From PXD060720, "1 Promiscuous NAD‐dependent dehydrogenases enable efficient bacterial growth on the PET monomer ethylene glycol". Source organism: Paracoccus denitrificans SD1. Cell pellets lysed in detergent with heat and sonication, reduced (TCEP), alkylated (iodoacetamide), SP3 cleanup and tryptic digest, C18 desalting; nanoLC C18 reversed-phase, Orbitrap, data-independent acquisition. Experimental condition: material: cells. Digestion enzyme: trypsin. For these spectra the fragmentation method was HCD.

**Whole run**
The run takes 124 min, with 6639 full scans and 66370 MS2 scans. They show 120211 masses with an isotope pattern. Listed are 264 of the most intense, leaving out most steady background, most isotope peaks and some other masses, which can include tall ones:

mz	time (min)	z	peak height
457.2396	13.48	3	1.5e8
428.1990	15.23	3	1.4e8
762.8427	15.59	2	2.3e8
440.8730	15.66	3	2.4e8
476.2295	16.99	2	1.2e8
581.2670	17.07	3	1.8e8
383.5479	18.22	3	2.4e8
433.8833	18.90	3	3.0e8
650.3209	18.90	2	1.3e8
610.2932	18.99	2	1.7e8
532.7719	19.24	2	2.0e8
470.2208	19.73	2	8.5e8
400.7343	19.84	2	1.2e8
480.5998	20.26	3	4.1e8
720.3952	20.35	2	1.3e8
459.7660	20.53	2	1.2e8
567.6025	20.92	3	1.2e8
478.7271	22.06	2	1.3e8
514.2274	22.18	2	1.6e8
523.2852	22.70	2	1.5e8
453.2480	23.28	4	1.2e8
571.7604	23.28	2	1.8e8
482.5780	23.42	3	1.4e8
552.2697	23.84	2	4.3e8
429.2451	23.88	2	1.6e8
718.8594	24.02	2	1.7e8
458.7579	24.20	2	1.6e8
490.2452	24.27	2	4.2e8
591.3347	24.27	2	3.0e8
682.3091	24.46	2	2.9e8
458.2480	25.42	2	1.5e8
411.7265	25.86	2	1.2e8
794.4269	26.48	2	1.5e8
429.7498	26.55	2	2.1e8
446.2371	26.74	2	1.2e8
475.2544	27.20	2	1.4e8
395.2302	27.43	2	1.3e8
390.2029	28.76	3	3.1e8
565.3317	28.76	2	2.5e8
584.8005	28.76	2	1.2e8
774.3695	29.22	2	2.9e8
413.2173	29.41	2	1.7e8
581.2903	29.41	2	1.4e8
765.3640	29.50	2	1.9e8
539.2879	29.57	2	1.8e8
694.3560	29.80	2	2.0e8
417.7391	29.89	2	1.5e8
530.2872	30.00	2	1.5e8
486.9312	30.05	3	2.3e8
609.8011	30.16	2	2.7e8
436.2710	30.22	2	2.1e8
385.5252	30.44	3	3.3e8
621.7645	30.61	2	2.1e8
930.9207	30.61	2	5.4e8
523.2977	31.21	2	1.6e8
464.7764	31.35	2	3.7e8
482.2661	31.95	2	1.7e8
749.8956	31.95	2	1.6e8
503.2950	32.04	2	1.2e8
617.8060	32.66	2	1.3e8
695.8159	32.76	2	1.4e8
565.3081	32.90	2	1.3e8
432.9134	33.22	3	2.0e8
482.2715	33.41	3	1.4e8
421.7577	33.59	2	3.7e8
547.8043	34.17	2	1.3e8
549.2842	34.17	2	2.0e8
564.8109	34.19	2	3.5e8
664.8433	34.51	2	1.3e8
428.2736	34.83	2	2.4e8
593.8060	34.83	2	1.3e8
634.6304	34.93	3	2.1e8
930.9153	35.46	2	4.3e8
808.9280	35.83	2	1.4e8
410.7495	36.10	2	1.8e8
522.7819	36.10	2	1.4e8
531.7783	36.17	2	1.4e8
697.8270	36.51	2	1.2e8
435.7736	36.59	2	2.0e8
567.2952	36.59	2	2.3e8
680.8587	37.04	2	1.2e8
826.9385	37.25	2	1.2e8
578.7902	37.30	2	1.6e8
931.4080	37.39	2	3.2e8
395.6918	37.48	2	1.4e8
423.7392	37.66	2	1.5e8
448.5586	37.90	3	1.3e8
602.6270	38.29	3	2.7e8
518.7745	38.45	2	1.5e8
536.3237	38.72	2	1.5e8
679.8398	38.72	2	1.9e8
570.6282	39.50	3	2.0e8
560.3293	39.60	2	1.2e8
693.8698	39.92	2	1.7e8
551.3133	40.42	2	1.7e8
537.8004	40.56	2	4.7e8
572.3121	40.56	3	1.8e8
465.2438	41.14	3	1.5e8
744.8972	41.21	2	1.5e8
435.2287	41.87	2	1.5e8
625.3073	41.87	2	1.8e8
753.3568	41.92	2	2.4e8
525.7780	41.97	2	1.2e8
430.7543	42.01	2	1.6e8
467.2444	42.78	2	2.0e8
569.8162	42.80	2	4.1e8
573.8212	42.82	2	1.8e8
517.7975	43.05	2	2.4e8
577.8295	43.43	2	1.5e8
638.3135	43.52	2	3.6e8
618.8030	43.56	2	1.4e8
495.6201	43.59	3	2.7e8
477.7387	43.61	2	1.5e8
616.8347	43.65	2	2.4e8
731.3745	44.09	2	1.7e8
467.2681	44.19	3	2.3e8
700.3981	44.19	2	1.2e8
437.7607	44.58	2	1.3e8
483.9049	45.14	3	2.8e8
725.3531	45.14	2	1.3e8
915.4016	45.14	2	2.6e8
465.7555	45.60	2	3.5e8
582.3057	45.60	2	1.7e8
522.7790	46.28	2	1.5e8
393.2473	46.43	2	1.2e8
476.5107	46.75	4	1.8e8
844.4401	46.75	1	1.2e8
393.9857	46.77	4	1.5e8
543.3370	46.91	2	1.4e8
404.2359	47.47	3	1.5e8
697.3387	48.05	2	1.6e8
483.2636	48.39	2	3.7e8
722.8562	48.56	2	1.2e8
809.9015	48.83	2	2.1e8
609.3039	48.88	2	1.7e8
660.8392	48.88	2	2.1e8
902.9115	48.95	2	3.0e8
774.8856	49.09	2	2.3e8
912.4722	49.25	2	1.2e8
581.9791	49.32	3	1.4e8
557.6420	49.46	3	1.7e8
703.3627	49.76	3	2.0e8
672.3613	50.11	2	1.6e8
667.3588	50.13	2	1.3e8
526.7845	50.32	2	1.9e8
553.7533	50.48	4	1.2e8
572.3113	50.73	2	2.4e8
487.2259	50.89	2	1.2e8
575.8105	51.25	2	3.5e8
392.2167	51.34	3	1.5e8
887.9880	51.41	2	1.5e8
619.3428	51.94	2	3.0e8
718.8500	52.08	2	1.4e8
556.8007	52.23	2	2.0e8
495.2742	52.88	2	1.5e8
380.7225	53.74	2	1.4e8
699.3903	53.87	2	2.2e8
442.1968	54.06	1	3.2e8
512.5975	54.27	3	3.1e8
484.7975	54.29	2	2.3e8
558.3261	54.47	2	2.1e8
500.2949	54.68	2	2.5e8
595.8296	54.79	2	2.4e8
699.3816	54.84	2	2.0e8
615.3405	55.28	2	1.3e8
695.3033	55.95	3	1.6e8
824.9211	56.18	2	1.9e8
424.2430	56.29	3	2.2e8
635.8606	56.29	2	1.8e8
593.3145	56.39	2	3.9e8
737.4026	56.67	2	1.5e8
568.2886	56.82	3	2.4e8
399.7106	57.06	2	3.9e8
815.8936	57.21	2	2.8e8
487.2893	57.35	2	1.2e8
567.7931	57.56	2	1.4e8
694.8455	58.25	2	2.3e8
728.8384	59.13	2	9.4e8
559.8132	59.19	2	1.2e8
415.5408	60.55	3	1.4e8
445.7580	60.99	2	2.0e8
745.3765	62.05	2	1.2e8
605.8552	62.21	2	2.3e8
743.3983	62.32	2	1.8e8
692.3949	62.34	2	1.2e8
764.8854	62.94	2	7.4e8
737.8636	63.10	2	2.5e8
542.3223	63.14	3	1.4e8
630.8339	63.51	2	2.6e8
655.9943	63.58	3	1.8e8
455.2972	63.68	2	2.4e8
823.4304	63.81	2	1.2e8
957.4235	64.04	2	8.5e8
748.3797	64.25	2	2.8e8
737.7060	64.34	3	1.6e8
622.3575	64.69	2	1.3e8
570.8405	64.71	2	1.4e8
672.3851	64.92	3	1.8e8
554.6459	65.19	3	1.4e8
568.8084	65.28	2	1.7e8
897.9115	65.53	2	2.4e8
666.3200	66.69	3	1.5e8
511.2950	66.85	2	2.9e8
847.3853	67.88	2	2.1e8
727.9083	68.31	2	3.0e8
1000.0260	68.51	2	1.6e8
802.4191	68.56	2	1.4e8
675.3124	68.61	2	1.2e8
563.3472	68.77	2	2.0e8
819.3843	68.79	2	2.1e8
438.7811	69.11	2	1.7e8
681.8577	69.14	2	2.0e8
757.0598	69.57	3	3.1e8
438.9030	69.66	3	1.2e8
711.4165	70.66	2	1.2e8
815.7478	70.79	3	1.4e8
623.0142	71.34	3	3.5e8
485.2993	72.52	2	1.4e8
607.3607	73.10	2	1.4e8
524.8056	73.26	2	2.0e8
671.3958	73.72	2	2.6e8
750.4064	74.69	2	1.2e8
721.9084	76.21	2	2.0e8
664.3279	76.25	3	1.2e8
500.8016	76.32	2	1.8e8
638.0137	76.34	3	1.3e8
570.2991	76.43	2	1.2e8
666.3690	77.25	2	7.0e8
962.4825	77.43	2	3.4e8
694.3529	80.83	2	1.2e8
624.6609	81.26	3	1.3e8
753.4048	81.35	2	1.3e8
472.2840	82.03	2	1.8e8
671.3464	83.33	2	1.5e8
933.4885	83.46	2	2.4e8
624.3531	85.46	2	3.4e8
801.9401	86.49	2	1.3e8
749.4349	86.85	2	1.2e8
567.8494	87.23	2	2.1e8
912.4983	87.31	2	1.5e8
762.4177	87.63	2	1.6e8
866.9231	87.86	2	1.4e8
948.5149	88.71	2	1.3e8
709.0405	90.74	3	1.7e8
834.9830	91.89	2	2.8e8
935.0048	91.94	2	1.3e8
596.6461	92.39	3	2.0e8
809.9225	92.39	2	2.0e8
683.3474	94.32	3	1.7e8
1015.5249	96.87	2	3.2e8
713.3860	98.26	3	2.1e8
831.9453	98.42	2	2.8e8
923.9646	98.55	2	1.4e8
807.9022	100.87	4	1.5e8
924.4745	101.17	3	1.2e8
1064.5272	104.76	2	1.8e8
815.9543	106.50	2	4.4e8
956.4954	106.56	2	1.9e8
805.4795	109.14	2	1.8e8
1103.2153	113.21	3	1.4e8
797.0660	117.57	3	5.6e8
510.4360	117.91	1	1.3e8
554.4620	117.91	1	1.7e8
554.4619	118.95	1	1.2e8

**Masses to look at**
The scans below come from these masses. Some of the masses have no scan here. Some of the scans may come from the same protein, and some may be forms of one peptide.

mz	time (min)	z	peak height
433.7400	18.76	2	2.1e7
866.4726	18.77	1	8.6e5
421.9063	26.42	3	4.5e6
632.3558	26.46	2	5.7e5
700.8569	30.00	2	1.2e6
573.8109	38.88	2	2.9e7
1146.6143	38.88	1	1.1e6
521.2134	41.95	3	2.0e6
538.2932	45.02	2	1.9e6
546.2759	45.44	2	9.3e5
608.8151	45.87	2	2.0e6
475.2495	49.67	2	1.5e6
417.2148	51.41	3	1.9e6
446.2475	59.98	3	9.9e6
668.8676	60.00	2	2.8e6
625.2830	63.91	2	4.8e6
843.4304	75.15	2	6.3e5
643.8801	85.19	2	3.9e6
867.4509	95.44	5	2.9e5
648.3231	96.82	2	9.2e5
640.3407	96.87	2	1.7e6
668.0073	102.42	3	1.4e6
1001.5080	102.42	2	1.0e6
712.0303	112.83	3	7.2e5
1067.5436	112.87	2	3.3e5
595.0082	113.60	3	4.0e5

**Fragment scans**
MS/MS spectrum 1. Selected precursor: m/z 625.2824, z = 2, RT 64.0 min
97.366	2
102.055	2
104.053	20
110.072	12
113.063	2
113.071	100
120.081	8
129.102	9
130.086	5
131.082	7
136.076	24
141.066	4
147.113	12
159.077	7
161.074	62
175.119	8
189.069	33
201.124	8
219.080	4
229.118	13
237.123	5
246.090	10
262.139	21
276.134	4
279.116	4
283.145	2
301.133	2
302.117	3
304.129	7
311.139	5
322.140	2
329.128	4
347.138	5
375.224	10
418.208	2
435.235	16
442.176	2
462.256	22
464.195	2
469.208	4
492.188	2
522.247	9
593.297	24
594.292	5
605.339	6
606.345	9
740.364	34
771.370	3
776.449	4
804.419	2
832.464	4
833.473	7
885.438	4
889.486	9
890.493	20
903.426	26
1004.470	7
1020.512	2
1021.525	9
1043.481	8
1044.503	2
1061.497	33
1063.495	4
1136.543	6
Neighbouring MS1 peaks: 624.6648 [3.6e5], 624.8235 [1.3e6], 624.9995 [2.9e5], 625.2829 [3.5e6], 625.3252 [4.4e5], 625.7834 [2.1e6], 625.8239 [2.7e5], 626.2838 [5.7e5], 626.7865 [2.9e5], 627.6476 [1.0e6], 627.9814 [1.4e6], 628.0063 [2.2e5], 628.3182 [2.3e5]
Peptide call: GMGTYFMSIDK 99%
Interpreted peaks: y_1 (147.113), y_2 (262.139), y_3 (375.224), y_4 (462.256), y_5 (593.297), y_6 (740.364), y_7 (903.426), y_8 (1004.470), y_9 (1061.497), b_2 (189.069), b_3 (246.090), b_4 (347.138), y_1-H2O (129.102), y_1-NH3 (130.086), y_9-H2O (1043.481), y_9-H2O^2+ (522.247), b_4-H2O (329.128), b_5-H2O (492.188), a_2 (161.074), int. GT-CO (131.082), int. GT-H2O (141.066), int. GT (159.077), int. SI (201.124), int. MS (219.080), int. FM (279.116), int. YF-CO (283.145), int. GTY-H2O (304.129), int. YF (311.139), int. GTY (322.140), int. YFM (442.176), int. GTYF (469.208), imm M (104.053), imm F (120.081), imm Y (136.076)
Probably mixed in: LDMGGGLGIPYR (2+, m/z 624.82): y_1 (175.119), b_2 (229.118), y_3 (435.235), y_5 (605.339), y_8 (832.464), y_9 (889.486)

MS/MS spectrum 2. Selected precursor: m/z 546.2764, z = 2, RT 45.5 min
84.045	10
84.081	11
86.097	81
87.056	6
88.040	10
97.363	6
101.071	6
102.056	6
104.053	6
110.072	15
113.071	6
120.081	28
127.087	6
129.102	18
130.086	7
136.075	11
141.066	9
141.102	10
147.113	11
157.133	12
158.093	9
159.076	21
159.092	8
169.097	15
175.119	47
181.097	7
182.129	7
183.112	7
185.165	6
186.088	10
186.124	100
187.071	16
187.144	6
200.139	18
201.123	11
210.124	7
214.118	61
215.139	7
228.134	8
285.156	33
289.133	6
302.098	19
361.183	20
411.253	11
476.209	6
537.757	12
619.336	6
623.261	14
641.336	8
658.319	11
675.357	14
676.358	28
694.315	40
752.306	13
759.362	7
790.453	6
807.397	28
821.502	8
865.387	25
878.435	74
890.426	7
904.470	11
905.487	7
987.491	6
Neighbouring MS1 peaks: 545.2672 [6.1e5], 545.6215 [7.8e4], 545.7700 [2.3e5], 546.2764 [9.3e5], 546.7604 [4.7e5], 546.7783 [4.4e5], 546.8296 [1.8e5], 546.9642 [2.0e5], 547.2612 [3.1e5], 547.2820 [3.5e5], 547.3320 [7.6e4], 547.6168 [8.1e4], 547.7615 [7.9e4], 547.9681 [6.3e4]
Peptide call: NVAIFADADR 99%
Interpreted peaks: y_1 (175.119), y_3 (361.183), y_4 (476.209), y_6 (694.315), y_7 (807.397), y_8 (878.435), b_2 (214.118), b_3 (285.156), y_1-NH3 (158.093), a_1 (87.056), a_2 (186.124), int. AD-CO (159.076), int. AD (187.071), int. DAD (302.098), imm L/I (86.097), imm D (88.040), imm F (120.081)

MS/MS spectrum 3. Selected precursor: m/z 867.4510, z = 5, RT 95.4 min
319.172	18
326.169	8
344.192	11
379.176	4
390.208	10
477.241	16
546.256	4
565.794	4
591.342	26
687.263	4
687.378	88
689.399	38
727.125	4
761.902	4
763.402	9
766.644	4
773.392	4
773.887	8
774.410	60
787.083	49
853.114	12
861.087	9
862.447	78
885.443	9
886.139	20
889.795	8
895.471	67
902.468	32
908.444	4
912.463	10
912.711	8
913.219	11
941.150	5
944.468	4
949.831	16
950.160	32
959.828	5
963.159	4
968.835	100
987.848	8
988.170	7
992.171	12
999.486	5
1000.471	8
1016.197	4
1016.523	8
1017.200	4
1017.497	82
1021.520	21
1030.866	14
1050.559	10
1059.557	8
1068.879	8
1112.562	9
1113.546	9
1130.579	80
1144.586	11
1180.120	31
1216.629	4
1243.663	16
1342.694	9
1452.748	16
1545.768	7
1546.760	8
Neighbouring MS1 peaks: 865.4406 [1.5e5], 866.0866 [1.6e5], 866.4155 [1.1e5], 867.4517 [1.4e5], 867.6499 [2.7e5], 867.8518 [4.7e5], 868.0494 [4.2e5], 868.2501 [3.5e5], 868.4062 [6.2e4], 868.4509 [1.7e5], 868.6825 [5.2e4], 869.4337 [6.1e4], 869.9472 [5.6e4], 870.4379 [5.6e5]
Peptide call: RRPSTIQQTLPVPVQSSSHGMAPEVYGWILDQSPLSASGR 90%
Interpreted peaks: y_3 (319.172), y_4 (390.208), y_5 (477.241), y_7 (687.378), y_7^2+ (344.192), y_8 (774.410), y_9 (902.468), y_10 (1017.497), y_11 (1130.579), y_11^2+ (565.794), y_12 (1243.663), b_10^2+ (591.342), b_12^2+ (689.399), b_19^2+ (1050.559), b_21^2+ (1144.586), b_21^3+ (763.402), b_22^2+ (1180.120), b_22^3+ (787.083), b_24^3+ (862.447), b_25^2+ (1342.694), b_25^3+ (895.471), b_26^3+ (949.831), b_27^2+ (1452.748), b_27^3+ (968.835), b_28^2+ (1545.768), b_28^3+ (1030.866), y_9-NH3 (885.443), y_10-H2O (999.486), y_10-NH3 (1000.471), y_11-H2O (1112.562), y_11-NH3 (1113.546), int. PEV (326.169), int. PEVYG (546.256), b_26^3+ isotope (950.160)

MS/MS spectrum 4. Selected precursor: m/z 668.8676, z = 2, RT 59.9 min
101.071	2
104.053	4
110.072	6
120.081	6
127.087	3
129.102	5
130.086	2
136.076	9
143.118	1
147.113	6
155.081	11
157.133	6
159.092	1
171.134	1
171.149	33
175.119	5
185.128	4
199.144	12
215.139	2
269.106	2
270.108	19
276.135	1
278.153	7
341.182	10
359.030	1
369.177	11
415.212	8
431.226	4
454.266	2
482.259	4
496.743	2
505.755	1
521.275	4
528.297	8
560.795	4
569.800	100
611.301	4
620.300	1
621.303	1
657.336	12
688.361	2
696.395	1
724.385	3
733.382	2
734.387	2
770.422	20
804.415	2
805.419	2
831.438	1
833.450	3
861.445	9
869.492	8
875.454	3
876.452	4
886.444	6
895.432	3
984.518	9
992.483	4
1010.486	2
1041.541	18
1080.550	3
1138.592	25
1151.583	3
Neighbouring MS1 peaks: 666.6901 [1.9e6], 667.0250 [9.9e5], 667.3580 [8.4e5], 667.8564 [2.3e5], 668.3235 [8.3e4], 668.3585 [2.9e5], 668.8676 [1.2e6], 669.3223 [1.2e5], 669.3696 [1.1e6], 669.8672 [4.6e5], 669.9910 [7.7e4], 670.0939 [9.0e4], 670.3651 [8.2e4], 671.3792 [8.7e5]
Peptide call: VVPGDVLELHMK 99%
Interpreted peaks: y_1 (147.113), y_2 (278.153), y_3 (415.212), y_4 (528.297), y_5 (657.336), y_6 (770.422), y_7 (869.492), y_8 (984.518), y_9 (1041.541), y_9^2+ (521.275), y_10 (1138.592), y_10^2+ (569.800), b_2 (199.144), y_1-H2O (129.102), y_1-NH3 (130.086), y_10-H2O^2+ (560.795), a_2 (171.149), int. PG-CO (127.087), int. PG (155.081), int. HM (269.106), int. PGD (270.108), int. VPGD (369.177), int. PGDVL (482.259), int. PGDVLE (611.301), imm M (104.053), imm H (110.072)

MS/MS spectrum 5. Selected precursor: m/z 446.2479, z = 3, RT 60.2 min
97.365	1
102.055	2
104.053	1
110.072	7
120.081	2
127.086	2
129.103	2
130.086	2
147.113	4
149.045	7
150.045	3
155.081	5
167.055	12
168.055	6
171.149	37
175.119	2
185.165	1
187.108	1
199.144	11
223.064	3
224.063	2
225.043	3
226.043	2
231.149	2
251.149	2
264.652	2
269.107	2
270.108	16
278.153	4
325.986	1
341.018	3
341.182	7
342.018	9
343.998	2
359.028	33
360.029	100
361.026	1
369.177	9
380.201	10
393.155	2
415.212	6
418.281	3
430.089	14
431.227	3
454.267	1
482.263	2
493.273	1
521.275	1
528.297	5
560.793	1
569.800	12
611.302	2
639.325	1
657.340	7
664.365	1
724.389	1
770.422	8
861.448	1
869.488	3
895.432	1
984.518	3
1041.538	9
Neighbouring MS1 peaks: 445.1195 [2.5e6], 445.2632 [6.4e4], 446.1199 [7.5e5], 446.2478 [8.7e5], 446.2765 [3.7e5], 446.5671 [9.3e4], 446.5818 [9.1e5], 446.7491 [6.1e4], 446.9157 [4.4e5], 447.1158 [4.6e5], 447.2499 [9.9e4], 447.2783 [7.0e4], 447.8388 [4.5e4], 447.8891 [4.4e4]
The same neutral mass as scan 4, in a different charge state and at about the same time. Shared peaks include that scan's y_4, y_5, y_6, y_7, y_8, y_9, y_9^2+ and y_10^2+.
Peptide call: VVPGDVLELHMK 99%
Interpreted peaks: y_1 (147.113), y_2 (278.153), y_3 (415.212), y_4 (528.297), y_4^2+ (264.652), y_5 (657.340), y_6 (770.422), y_7 (869.488), y_8 (984.518), y_9 (1041.538), y_9^2+ (521.275), y_10^2+ (569.800), y_10^3+ (380.201), b_2 (199.144), y_1-H2O (129.103), y_1-NH3 (130.086), y_5-H2O (639.325), y_10-H2O^2+ (560.793), a_2 (171.149), int. PGD (270.108), int. VPGD (369.177), int. PGDVL (482.263), int. LELH (493.273), int. PGDVLE (611.302), imm E (102.055), imm M (104.053), imm H (110.072)

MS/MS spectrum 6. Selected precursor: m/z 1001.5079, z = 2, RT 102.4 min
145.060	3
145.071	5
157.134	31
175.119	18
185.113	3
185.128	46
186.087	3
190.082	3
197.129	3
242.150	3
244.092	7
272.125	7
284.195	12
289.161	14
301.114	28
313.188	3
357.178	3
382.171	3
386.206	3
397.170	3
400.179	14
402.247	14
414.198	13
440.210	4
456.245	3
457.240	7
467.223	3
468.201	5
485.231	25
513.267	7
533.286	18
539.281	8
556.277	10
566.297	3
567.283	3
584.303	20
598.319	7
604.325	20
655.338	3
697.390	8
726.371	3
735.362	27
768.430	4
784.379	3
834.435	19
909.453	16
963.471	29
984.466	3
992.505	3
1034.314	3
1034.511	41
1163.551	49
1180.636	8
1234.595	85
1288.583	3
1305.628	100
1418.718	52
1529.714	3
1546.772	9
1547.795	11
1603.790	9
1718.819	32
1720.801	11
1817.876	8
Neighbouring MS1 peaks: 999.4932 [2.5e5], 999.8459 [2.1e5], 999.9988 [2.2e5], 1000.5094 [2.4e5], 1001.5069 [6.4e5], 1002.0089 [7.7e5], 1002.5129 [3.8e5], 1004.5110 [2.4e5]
Peptide call: AIVN[Deamidated]GQLAAEAEVMAMLNR 99%
Interpreted peaks: y_1 (175.119), y_2 (289.161), y_3 (402.247), y_4 (533.286), y_5 (604.325), y_6 (735.362), y_7 (834.435), y_8 (963.471), y_9 (1034.511), y_10 (1163.551), y_11 (1234.595), y_12 (1305.628), y_13 (1418.718), y_14 (1546.772), y_15 (1603.790), y_16 (1718.819), y_17 (1817.876), y_17^2+ (909.453), b_2 (185.128), b_3 (284.195), b_5 (456.245), b_6 (584.303), b_7 (697.390), b_8 (768.430), y_12-NH3 (1288.583), b_6-H2O (566.297), b_6-NH3 (567.283), a_2 (157.134), parent-H2O^2+ (992.505), int. GQ (186.087), int. QL (242.150), int. VN[Deamidated]G (272.125), int. N[Deamidated]GQ (301.114), int. QLA (313.188), int. N[Deamidated]GQL (414.198)

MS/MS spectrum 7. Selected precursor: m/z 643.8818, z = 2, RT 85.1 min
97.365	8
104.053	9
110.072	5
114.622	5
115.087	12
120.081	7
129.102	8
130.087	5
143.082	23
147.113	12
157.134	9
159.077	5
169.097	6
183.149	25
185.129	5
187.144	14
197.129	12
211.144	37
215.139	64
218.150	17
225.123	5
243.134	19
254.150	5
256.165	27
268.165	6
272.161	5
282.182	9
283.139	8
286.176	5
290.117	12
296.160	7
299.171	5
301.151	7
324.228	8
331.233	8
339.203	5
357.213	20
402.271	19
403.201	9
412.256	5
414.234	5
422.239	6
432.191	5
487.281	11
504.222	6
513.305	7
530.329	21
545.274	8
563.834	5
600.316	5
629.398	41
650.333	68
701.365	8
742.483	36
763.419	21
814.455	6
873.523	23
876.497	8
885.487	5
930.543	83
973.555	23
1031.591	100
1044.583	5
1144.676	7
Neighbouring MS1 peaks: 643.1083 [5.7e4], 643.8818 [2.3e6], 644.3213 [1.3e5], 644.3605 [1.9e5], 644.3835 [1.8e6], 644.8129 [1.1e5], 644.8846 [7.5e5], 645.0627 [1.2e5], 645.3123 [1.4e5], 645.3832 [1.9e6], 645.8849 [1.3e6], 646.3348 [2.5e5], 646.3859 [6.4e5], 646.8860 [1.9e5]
Peptide call: AAITGMLVQALAK 90%
Interpreted peaks: y_1 (147.113), y_2 (218.150), y_3 (331.233), y_4 (402.271), y_5 (530.329), y_6 (629.398), y_7 (742.483), y_8 (873.523), y_9 (930.543), y_10 (1031.591), y_11 (1144.676), b_2 (143.082), b_3 (256.165), b_4 (357.213), b_5 (414.234), b_6 (545.274), b_9 (885.487), y_1-H2O (129.102), y_1-NH3 (130.087), y_5-NH3 (513.305), y_11-H2O^2+ (563.834), b_4-H2O (339.203), a_2 (115.087), int. AI-CO (157.134), int. TG (159.077), int. AI (185.129), int. IT-CO (187.144), int. IT-H2O (197.129), int. IT (215.139), int. ITG-H2O (254.150), int. AIT-H2O (268.165), int. ITG (272.161), int. AIT (286.176), int. TGM (290.117), int. VQA (299.171), int. ITGM (403.201), int. LVQA (412.256), imm M (104.053)
Probably mixed in: EIAPIIPMFQK (2+, m/z 643.86): b_2 (243.134), y_3 (422.239), y_5 (650.333), y_6 (763.419), y_7 (876.497), y_8 (973.555)

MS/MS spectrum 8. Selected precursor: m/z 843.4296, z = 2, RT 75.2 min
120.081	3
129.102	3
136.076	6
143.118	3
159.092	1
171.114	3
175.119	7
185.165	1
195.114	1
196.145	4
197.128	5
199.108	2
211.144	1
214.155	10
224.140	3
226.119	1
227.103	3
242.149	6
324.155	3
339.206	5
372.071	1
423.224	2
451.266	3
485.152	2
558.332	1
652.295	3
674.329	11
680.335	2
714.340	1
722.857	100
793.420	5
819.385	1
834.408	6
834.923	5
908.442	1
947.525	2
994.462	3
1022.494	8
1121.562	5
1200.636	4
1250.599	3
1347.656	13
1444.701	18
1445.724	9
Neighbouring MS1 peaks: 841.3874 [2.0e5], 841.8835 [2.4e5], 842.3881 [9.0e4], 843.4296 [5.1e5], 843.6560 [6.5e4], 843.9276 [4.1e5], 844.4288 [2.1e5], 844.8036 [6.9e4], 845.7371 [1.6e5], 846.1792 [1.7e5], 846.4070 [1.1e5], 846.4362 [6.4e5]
Peptide call: QLPPEVNDLNDYLR 99%
Interpreted peaks: y_1 (175.119), y_3 (451.266), y_5 (680.335), y_6 (793.420), y_7 (908.442), y_8 (1022.494), y_9 (1121.562), y_10 (1250.599), y_11 (1347.656), y_11^2+ (674.329), y_12 (1444.701), y_12^2+ (722.857), b_2 (242.149), b_3 (339.206), y_12-NH3^2+ (714.340), b_2-H2O (224.140), a_2 (214.155), parent-NH3^2+ (834.923), int. PP (195.114), int. PE-CO (199.108), int. LP (211.144), int. PE (227.103), int. PPE (324.155), int. PPEV (423.224), int. PPEVND (652.295), imm Y (136.076)

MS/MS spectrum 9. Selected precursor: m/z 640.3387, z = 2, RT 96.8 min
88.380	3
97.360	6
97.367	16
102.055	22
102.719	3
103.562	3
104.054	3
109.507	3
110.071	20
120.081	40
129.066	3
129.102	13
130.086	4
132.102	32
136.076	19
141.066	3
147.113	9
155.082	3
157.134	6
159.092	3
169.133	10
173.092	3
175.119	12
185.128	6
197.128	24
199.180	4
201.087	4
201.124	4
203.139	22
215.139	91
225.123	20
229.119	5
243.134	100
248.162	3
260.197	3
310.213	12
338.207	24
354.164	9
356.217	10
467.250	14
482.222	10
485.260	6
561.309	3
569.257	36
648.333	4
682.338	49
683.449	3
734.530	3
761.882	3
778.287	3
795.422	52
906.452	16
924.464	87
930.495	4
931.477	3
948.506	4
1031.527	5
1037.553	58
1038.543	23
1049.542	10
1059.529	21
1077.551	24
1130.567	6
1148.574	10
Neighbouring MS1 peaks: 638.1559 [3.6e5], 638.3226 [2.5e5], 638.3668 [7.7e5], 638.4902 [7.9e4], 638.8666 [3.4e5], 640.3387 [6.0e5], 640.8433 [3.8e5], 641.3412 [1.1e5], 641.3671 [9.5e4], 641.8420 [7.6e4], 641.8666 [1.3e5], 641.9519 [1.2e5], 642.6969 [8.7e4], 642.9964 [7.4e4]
Peptide call: ELIEIISGAEAL and a sodium ion in place of a proton (+21.982 Da), position not fixed by the fragments 90%
Interpreted peaks: y_1 (132.102), y_2 (203.139), y_3 (354.164), y_5 (482.222), y_6 (569.257), y_7 (682.338), y_8 (795.422), y_9 (924.464), y_10 (1037.553), b_2 (243.134), b_3 (356.217), b_4 (485.260), b_10 (1077.551), b_11 (1148.574), y_2-H2O (185.128), y_9-H2O (906.452), b_2-H2O (225.123), b_3-H2O (338.207), b_4-H2O (467.250), b_10-H2O (1059.529), b_11-H2O (1130.567), a_1 (102.055), a_2 (215.139), a_10 (1049.542), int. GA (129.066), int. IS (201.124)

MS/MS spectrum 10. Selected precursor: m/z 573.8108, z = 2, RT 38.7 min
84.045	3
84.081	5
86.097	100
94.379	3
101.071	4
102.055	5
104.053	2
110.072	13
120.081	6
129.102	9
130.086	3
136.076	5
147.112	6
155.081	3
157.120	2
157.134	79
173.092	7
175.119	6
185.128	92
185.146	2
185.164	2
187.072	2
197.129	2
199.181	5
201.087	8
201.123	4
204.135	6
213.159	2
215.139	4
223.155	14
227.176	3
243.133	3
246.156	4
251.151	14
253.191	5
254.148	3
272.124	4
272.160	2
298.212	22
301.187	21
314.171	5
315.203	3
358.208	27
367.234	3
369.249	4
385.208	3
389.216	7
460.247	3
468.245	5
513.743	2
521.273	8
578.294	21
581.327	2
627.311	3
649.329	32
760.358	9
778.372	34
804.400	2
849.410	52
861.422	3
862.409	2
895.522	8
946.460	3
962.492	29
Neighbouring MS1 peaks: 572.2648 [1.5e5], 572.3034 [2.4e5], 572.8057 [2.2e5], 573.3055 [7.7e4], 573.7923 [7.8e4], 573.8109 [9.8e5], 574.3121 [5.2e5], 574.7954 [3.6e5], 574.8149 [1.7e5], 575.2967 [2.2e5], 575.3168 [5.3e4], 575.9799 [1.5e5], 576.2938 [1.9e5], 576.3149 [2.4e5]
Peptide call: ALLAEAGYGPGK 90%
Interpreted peaks: y_1 (147.112), y_2 (204.135), y_3 (301.187), y_4 (358.208), y_5 (521.273), y_6 (578.294), y_7 (649.329), y_8 (778.372), y_9 (849.410), y_10 (962.492), b_2 (185.128), b_3 (298.212), b_4 (369.249), y_1-H2O (129.102), y_1-NH3 (130.086), y_8-H2O (760.358), a_2 (157.134), int. GP (155.081), int. AE-CO (173.092), int. LL-CO (199.181), int. AE (201.087), int. LL (227.176), int. AEA (272.124), int. LAE (314.171), int. LAEA (385.208), imm E-H2O (84.045), imm K-NH3 (84.081), imm L/I (86.097), imm E (102.055), imm Y (136.076)

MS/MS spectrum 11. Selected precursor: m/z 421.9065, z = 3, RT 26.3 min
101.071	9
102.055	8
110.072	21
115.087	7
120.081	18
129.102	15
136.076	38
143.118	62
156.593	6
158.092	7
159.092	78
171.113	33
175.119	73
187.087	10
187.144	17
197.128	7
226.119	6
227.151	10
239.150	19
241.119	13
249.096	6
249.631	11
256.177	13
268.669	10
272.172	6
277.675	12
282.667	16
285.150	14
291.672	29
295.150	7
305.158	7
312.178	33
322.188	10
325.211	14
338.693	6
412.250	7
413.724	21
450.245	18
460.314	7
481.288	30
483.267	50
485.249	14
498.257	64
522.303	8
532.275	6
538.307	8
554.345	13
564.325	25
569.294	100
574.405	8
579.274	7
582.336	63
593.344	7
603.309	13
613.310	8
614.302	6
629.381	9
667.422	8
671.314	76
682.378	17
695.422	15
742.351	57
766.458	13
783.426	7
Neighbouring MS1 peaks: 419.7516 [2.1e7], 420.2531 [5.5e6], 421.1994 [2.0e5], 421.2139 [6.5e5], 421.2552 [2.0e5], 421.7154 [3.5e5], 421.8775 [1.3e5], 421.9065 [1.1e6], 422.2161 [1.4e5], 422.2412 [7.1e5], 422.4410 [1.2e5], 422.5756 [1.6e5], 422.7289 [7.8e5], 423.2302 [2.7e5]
Peptide call: VRPQTLAWHR 99%
Interpreted peaks: y_1 (175.119), y_2 (312.178), y_2^2+ (156.593), y_3 (498.257), y_3^2+ (249.631), y_4 (569.294), y_4^2+ (285.150), y_5 (682.378), y_6 (783.426), b_2 (256.177), b_4 (481.288), b_5 (582.336), b_5^2+ (291.672), b_6 (695.422), b_7 (766.458), y_1-NH3 (158.092), y_2-NH3 (295.150), y_3-NH3^2+ (241.119), b_2-NH3 (239.150), b_2-NH3^2+ (120.081), b_5-H2O (564.325), b_5-H2O^2+ (282.667), a_5 (554.345), a_6 (667.422), int. PQ (226.119), int. RPQT (483.267), imm Q (101.071), imm H (110.072), imm W (159.092)

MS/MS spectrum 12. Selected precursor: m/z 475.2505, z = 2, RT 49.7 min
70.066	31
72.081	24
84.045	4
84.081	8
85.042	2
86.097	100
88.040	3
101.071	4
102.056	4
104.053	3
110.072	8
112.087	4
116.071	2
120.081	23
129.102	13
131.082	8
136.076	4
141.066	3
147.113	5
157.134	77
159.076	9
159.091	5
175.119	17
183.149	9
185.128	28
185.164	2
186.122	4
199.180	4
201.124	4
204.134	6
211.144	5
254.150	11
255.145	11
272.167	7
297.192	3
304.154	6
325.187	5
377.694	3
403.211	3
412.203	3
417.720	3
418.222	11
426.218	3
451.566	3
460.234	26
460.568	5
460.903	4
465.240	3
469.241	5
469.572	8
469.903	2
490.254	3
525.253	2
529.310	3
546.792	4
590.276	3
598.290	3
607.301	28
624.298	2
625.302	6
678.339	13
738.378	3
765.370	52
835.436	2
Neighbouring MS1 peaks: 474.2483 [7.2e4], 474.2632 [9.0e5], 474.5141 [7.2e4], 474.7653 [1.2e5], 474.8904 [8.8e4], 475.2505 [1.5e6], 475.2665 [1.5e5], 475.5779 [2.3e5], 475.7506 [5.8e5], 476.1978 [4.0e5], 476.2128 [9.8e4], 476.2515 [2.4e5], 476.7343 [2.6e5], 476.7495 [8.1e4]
Peptide call: ALSAFGMPR 99%
Interpreted peaks: y_1 (175.119), y_3 (403.211), y_4 (460.234), y_5 (607.301), y_5^2+ (304.154), y_7 (765.370), b_2 (185.128), y_2-NH3 (255.145), y_5-NH3 (590.276), b_3-H2O (254.150), b_4-H2O (325.187), a_2 (157.134), int. SA-CO (131.082), int. SA-H2O (141.066), int. SA (159.076), int. LS (201.124), imm P (70.066), imm L/I (86.097), imm M (104.053), imm R-NH3 (112.087), imm F (120.081)

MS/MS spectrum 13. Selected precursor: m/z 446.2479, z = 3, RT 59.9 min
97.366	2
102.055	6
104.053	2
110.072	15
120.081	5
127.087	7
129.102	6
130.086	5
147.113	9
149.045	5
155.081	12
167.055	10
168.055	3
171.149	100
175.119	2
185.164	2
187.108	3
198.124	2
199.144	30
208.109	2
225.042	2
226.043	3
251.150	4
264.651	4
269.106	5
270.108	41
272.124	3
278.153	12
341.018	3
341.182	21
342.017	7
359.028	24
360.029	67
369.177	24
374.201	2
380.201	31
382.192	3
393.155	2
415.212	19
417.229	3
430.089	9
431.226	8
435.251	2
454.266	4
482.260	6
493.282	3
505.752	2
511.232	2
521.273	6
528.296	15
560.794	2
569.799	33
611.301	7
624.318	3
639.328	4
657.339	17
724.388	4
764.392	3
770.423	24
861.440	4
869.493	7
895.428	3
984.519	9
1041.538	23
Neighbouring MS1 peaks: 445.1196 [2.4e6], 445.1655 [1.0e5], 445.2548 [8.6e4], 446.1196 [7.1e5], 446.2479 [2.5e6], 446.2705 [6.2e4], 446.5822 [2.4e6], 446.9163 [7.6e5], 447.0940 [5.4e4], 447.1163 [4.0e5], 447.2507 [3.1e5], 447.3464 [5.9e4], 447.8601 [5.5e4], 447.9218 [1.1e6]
Same precursor as scan 5 and at about the same time. Recurring here: that scan's y_5, y_6, y_7, y_8, y_9, y_9^2+, y_10^2+ and y_10^3+.
Peptide call: VVPGDVLELHMK 99%
Interpreted peaks: y_1 (147.113), y_2 (278.153), y_3 (415.212), y_3^2+ (208.109), y_4 (528.296), y_4^2+ (264.651), y_5 (657.339), y_6 (770.423), y_7 (869.493), y_7^2+ (435.251), y_8 (984.519), y_9 (1041.538), y_9^2+ (521.273), y_10^2+ (569.799), y_10^3+ (380.201), b_2 (199.144), y_1-H2O (129.102), y_1-NH3 (130.086), y_5-H2O (639.328), y_10-H2O^2+ (560.794), a_2 (171.149), int. PG-CO (127.087), int. PG (155.081), int. LH (251.150), int. HM (269.106), int. PGD (270.108), int. GDV (272.124), int. VPGD (369.177), int. LHM (382.192), int. PGDVL (482.260), int. ELHM (511.232), int. PGDVLE (611.301), imm E (102.055), imm M (104.053), imm H (110.072)

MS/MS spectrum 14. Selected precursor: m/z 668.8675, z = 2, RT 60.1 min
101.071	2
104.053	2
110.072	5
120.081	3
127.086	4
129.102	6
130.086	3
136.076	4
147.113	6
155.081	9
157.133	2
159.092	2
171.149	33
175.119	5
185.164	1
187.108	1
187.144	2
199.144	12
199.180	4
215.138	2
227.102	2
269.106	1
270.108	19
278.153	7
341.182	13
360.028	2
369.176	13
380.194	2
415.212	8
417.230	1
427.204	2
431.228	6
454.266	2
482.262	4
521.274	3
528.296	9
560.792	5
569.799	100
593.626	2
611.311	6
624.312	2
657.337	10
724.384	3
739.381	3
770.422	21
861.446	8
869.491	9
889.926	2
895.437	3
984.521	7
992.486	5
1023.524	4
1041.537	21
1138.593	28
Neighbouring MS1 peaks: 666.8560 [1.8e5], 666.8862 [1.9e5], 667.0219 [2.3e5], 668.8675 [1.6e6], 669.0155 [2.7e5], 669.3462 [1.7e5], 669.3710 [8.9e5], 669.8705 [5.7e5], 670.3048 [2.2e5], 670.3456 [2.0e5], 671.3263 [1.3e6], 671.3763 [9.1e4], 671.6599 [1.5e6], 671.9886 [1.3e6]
Same precursor as scan 4 and at about the same time. Recurring here: that scan's y_5, y_6, y_7, y_8, y_9, y_9^2+, y_10 and y_10^2+.
Peptide call: VVPGDVLELHMK 99%
Interpreted peaks: y_1 (147.113), y_2 (278.153), y_3 (415.212), y_4 (528.296), y_5 (657.337), y_6 (770.422), y_7 (869.491), y_8 (984.521), y_9 (1041.537), y_9^2+ (521.274), y_10 (1138.593), y_10^2+ (569.799), b_2 (199.144), y_1-H2O (129.102), y_1-NH3 (130.086), y_9-H2O (1023.524), y_10-H2O^2+ (560.792), a_2 (171.149), int. PG-CO (127.086), int. PG (155.081), int. HM (269.106), int. PGD (270.108), int. VPGD (369.176), int. ELH (380.194), int. PGDVL (482.262), imm M (104.053), imm H (110.072)

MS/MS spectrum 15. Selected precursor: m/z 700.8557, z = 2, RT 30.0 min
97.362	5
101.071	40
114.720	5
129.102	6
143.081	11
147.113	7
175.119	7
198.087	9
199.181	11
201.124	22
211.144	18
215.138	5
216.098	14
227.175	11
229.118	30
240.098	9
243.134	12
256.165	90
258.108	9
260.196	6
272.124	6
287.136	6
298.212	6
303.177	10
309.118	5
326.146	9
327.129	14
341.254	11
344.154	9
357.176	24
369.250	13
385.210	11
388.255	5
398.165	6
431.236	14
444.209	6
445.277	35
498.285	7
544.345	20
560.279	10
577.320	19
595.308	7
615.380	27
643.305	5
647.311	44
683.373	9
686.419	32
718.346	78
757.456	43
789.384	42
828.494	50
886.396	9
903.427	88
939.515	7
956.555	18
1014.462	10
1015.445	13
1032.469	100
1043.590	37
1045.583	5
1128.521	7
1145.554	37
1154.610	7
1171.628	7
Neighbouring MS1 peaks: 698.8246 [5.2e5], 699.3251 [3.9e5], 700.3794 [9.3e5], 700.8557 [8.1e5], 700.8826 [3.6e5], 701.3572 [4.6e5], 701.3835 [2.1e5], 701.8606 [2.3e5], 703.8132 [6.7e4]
Peptide call: AALLENAASEQGAR 90%
Interpreted peaks: y_1 (175.119), y_3 (303.177), y_4 (431.236), y_5 (560.279), y_6 (647.311), y_7 (718.346), y_8 (789.384), y_9 (903.427), y_10 (1032.469), y_11 (1145.554), b_2 (143.081), b_3 (256.165), b_4 (369.250), b_7 (683.373), y_9-NH3 (886.396), y_10-H2O (1014.462), y_10-NH3 (1015.445), y_11-NH3 (1128.521), b_6-NH3 (595.308), a_4 (341.254), int. LL-CO (199.181), int. LE-CO (215.138), int. LL (227.175), int. EQ-H2O (240.098), int. LE (243.134), int. EQ (258.108), int. ALL (298.212), int. NAAS (344.154), int. LEN (357.176), imm Q (101.071)

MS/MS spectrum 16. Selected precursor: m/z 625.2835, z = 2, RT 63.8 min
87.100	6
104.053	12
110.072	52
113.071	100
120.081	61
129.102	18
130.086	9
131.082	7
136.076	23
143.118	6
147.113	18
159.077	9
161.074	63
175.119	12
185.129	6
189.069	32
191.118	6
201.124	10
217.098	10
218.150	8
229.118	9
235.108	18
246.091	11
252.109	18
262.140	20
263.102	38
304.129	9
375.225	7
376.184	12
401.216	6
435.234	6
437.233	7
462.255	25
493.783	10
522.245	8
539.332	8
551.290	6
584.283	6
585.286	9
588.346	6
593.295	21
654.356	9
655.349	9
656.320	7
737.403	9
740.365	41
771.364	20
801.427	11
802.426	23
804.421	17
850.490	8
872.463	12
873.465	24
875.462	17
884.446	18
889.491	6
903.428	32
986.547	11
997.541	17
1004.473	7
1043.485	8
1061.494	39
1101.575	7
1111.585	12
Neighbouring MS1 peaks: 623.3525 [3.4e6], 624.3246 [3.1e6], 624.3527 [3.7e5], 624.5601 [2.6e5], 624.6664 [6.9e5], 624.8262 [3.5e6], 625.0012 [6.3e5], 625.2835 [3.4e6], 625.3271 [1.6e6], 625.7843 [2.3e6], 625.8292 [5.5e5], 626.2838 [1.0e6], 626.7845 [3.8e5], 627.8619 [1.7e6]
Same precursor as scan 1 and at about the same time. The peaks in common include that scan's y_2, y_3, y_4, y_5, y_6, y_7, y_8 and y_9.
Peptide call: GMGTYFMSIDK 99%
Interpreted peaks: y_1 (147.113), y_2 (262.140), y_3 (375.225), y_4 (462.255), y_5 (593.295), y_6 (740.365), y_7 (903.428), y_8 (1004.473), y_9 (1061.494), b_2 (189.069), b_3 (246.091), y_1-H2O (129.102), y_1-NH3 (130.086), y_9-H2O (1043.485), y_9-H2O^2+ (522.245), a_2 (161.074), imm M (104.053), imm F (120.081), imm Y (136.076)
Probably mixed in: FDLAFDHLAAK (2+, m/z 624.32): y_2 (218.150), b_2 (263.102), b_3 (376.184), y_5 (539.332), y_6 (654.356), y_7 (801.427), y_8 (872.463)

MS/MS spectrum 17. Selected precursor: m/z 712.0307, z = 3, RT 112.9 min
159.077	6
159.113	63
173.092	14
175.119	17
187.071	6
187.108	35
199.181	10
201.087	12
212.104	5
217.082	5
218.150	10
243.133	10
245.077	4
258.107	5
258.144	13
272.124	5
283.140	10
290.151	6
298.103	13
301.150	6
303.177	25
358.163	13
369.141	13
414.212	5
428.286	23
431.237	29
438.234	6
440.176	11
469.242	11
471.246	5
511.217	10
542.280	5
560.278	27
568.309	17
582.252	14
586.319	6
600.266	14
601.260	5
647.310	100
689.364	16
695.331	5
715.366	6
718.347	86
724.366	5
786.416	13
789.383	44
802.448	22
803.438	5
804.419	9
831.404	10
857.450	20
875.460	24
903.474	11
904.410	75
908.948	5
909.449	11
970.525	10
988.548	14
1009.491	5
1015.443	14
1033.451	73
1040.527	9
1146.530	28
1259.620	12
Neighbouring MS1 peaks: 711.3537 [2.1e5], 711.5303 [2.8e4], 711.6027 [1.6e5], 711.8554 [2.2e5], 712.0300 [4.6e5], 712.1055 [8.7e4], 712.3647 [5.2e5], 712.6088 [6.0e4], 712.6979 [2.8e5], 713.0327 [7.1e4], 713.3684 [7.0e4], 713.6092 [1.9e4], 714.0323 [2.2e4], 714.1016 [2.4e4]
Against scan 15, this peptide measures about 733.37 Da heavier. Recurring here: that scan's y_1, y_3, y_4, y_5, y_6, y_7 and y_8.
Peptide call: SVATQVFAALLEN[Deamidated]AASEQGAR 99%
Interpreted peaks: y_1 (175.119), y_3 (303.177), y_4 (431.237), y_5 (560.278), y_6 (647.310), y_7 (718.347), y_8 (789.383), y_9 (904.410), y_10 (1033.451), y_11 (1146.530), y_12 (1259.620), b_2 (187.108), b_3 (258.144), b_6 (586.319), b_8 (804.419), b_9 (875.460), b_10 (988.548), y_4-NH3 (414.212), y_10-H2O (1015.443), b_5-H2O (469.242), b_6-H2O (568.309), b_8-H2O (786.416), b_9-H2O (857.450), a_2 (159.113), int. AS (159.077), int. AT (173.092), int. N[Deamidated]A (187.071), int. SE (217.082), int. LE (243.133), int. EN[Deamidated] (245.077), int. EQ (258.107), int. ATQ-H2O (283.140), int. FAA (290.151), int. ATQ (301.150), int. LEN[Deamidated] (358.163), int. LLEN[Deamidated] (471.246)

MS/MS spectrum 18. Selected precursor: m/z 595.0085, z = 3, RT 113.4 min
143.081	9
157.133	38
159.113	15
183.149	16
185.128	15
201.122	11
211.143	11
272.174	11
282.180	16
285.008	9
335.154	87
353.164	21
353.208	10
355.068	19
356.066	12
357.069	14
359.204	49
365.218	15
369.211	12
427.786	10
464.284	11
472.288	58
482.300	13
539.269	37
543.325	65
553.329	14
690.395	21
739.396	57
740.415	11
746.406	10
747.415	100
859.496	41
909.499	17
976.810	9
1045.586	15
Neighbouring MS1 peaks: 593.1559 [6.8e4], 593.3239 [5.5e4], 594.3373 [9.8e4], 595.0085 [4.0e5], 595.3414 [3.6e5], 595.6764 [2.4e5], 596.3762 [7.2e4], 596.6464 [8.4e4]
Peptide call: AIPIATVAADLGFALSPR 90%
Interpreted peaks: y_2 (272.174), y_3 (359.204), y_4 (472.288), y_5 (543.325), y_6 (690.395), y_7 (747.415), b_2 (185.128), b_3 (282.180), a_2 (157.133), int. AA (143.081), int. IP-CO (183.149), int. TV (201.122), int. IP (211.143), int. ALSP (369.211), int. PIATV (482.300)

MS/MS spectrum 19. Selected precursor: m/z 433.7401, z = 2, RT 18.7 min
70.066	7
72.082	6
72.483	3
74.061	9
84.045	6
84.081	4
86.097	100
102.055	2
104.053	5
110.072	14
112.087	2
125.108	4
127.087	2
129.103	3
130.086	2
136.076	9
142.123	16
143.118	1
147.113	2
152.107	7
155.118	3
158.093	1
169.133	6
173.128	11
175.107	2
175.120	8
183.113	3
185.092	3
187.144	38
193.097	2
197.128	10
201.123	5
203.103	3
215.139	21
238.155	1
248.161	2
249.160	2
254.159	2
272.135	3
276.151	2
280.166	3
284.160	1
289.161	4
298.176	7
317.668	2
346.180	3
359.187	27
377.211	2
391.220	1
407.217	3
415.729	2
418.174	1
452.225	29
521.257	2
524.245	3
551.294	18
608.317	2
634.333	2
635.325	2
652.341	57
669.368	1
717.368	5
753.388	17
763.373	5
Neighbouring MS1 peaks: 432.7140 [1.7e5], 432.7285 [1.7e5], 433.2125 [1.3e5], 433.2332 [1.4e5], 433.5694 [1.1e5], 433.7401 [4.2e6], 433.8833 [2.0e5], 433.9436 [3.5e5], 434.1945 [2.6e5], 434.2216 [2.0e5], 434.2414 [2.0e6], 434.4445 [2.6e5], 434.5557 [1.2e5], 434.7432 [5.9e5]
Peptide call: LTTVYNR 99%
Interpreted peaks: y_1 (175.120), y_2 (289.161), y_3 (452.225), y_4 (551.294), y_4^2+ (276.151), y_5 (652.341), y_6 (753.388), b_2 (215.139), y_1-NH3 (158.093), y_2-NH3 (272.135), y_5-H2O (634.333), y_5-H2O^2+ (317.668), b_2-H2O (197.128), b_3-H2O (298.176), a_2 (187.144), int. TV-CO (173.128), int. TT-CO (175.107), int. TV-H2O (183.113), int. TT-H2O (185.092), int. TV (201.123), int. TT (203.103), imm V (72.082), imm T (74.061), imm L/I (86.097), imm R-NH3 (112.087), imm Y (136.076)

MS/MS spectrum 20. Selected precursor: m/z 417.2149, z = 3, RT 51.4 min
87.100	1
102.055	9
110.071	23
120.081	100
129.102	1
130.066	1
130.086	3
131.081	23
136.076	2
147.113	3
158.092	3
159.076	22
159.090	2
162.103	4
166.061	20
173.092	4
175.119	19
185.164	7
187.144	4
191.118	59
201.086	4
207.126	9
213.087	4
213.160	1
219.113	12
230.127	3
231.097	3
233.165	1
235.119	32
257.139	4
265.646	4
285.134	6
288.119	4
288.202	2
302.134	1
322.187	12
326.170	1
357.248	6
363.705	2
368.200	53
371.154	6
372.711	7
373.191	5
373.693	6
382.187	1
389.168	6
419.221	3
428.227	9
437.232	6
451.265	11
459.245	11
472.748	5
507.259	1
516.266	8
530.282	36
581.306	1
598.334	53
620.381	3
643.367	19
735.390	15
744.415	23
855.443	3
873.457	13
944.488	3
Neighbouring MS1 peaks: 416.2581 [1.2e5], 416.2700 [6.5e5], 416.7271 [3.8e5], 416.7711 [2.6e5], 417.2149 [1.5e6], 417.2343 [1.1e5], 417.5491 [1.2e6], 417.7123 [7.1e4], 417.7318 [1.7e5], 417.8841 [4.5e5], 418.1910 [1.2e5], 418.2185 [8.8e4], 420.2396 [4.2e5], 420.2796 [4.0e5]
Peptide call: AFSAETIAHFR 99%
Interpreted peaks: y_1 (175.119), y_2 (322.187), y_3 (459.245), y_3^2+ (230.127), y_4 (530.282), y_4^2+ (265.646), y_5 (643.367), y_6 (744.415), y_6^2+ (372.711), y_7 (873.457), y_7^2+ (437.232), y_8 (944.488), y_8^2+ (472.748), y_9^2+ (516.266), b_2 (219.113), y_1-NH3 (158.092), y_6-H2O^2+ (363.705), y_7-H2O (855.443), y_7-H2O^2+ (428.227), y_9-H2O^2+ (507.259), a_2 (191.118), int. SA-CO (131.081), int. SA (159.076), int. AE-CO (173.092), int. AE (201.086), int. ET-H2O (213.087), int. ET (231.097), int. HF-CO (257.139), int. HF (285.134), int. SAE (288.119), int. AET (302.134), int. SAET (389.168), imm E (102.055), imm H (110.071), imm F (120.081)

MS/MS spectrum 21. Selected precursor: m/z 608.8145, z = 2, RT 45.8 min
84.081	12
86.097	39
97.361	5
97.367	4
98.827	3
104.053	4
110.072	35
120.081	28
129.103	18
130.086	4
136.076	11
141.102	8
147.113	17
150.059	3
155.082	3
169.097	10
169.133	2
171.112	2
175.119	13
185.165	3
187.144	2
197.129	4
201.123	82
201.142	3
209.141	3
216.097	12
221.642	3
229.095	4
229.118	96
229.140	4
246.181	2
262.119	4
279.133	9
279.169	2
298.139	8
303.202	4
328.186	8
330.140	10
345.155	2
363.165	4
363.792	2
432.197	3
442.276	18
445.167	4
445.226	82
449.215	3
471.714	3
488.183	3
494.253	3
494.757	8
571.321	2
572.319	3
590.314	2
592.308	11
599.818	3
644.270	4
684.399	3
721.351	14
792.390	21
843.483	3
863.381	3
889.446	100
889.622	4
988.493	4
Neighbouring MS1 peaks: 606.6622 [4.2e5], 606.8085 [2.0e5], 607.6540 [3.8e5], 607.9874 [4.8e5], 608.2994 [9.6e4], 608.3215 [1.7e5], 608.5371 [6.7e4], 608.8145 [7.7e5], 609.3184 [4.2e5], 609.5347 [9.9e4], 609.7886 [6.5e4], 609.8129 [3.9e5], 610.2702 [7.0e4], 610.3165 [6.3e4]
Peptide call: DIVPAESCVGVK 90%
Interpreted peaks: y_1 (147.113), y_2 (246.181), y_3 (303.202), y_6 (592.308), y_7 (721.351), y_8 (792.390), y_9 (889.446), y_9^2+ (445.226), y_10^2+ (494.757), b_2 (229.118), b_3 (328.186), y_1-H2O (129.103), y_1-NH3 (130.086), a_2 (201.123), int. PA-CO (141.102), int. PA (169.097), int. VP-CO (169.133), int. VP (197.129), int. PAE (298.139), int. PAESC (488.183), imm K-NH3 (84.081), imm L/I (86.097)

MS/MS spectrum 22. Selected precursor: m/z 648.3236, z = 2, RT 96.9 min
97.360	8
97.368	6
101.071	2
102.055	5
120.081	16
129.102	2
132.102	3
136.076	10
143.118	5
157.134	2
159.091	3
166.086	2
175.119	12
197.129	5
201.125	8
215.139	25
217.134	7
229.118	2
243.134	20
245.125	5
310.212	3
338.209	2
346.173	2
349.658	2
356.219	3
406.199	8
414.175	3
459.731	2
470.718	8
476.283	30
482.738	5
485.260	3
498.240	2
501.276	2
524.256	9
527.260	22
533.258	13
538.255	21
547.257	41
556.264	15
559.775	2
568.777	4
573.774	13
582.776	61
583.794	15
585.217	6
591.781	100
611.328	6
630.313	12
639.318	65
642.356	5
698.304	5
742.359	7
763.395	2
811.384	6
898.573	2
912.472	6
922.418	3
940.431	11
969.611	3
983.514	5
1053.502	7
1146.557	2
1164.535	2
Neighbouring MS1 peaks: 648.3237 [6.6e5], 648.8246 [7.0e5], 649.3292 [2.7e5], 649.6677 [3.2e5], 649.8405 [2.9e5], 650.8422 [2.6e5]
Compared with scan 9, the neutral mass is about 15.97 Da heavier. Shared peaks include scan 9's b_2, b_3, b_4 and y_1. Moved by the same mass: that scan's b_11 to 1164.535, y_6 to 585.217, y_7 to 698.304, y_8 to 811.384, y_9 to 940.431.
Peptide call: ELIEIISGAEAL with a calcium ion in place of two protons (+37.947 Da); the site is not settled 75%; alternatively anything else 25%
Interpreted peaks: y_1 (132.102), y_6 (585.217), y_7 (698.304), y_8 (811.384), y_9 (940.431), y_10 (1053.502), b_2 (243.134), b_3 (356.219), b_4 (485.260), b_11 (1164.535), y_9-H2O (922.418), b_3-H2O (338.209), a_1 (102.055), a_2 (215.139), parent-H2O^2+ (639.318)

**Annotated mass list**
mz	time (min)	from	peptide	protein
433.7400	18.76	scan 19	LTTVYNR	atpG
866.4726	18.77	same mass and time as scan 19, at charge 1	LTTVYNR	atpG
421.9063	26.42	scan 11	VRPQTLAWHR	Biotin transporter (A1BC49)
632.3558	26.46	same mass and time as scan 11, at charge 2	VRPQTLAWHR	Biotin transporter (A1BC49)
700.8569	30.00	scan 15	AALLENAASEQGAR	atpG
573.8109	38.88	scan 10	ALLAEAGYGPGK	-
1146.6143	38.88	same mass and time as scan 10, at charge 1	ALLAEAGYGPGK	-
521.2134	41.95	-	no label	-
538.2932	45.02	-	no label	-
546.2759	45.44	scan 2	NVAIFADADR	Zinc finger, CHC2-family protein (A1AZ66)
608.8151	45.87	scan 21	DIVPAESCVGVK	fabZ
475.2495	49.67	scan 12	ALSAFGMPR	Zinc finger, CHC2-family protein (A1AZ66)
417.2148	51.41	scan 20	AFSAETIAHFR	Zinc finger, CHC2-family protein (A1AZ66)
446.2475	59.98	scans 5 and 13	VVPGDVLELHMK	fabZ
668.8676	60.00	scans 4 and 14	VVPGDVLELHMK	fabZ
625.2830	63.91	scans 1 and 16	GMGTYFMSIDK	fabZ
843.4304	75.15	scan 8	QLPPEVNDLNDYLR	Zinc finger, CHC2-family protein (A1AZ66)
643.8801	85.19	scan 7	AAITGMLVQALAK	Biotin transporter (A1BC49)
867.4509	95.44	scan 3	RRPSTIQQTLPVPVQSSSHGMAPEVYGWILDQSPLSASGR	Zinc finger, CHC2-family protein (A1AZ66)
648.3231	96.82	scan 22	ELIEIISGAEAL + a calcium ion in place of two protons (+37.947 Da) (site open) (uncertain)	atpG, if the peptide is right
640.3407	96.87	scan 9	ELIEIISGAEAL, carrying a sodium ion in place of a proton (+21.982 Da) at an undetermined site	atpG
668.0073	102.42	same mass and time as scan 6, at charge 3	AIVN[Deamidated]GQLAAEAEVMAMLNR	fabZ
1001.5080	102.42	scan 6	AIVN[Deamidated]GQLAAEAEVMAMLNR	fabZ
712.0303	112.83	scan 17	SVATQVFAALLEN[Deamidated]AASEQGAR	atpG
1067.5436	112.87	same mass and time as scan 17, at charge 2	SVATQVFAALLEN[Deamidated]AASEQGAR	atpG
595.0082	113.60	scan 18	AIPIATVAADLGFALSPR	Zinc finger, CHC2-family protein (A1AZ66)

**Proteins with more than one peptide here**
- Scans 1, 4, 5, 6, 13, 14, 16 and 21: 4 peptides of 3-hydroxyacyl-[acyl-carrier-protein] dehydratase FabZ (fabZ, A1B8X8). These scans cover residues 59-70, 116-126, 133-144 and 159-177 of its 181 residues.
- Scans 2, 3, 8, 12, 18 and 20: 6 peptides of Zinc finger, CHC2-family protein (Pden_0446, A1AZ66). These scans cover residues 13-30, 102-141, 148-158, 172-180, 293-302 and 326-339 of its 345 residues.
- Scans 7 and 11: 2 peptides of Biotin transporter (Pden_5033, A1BC49). These scans cover residues 159-181 of its 191 residues.
- Scans 9, 15, 17 and 19: 4 peptides of ATP synthase gamma chain (atpG, A1B8N9). These scans cover residues 226-246, 264-270 and 279-290 of its 290 residues. Scan 22 may belong here too.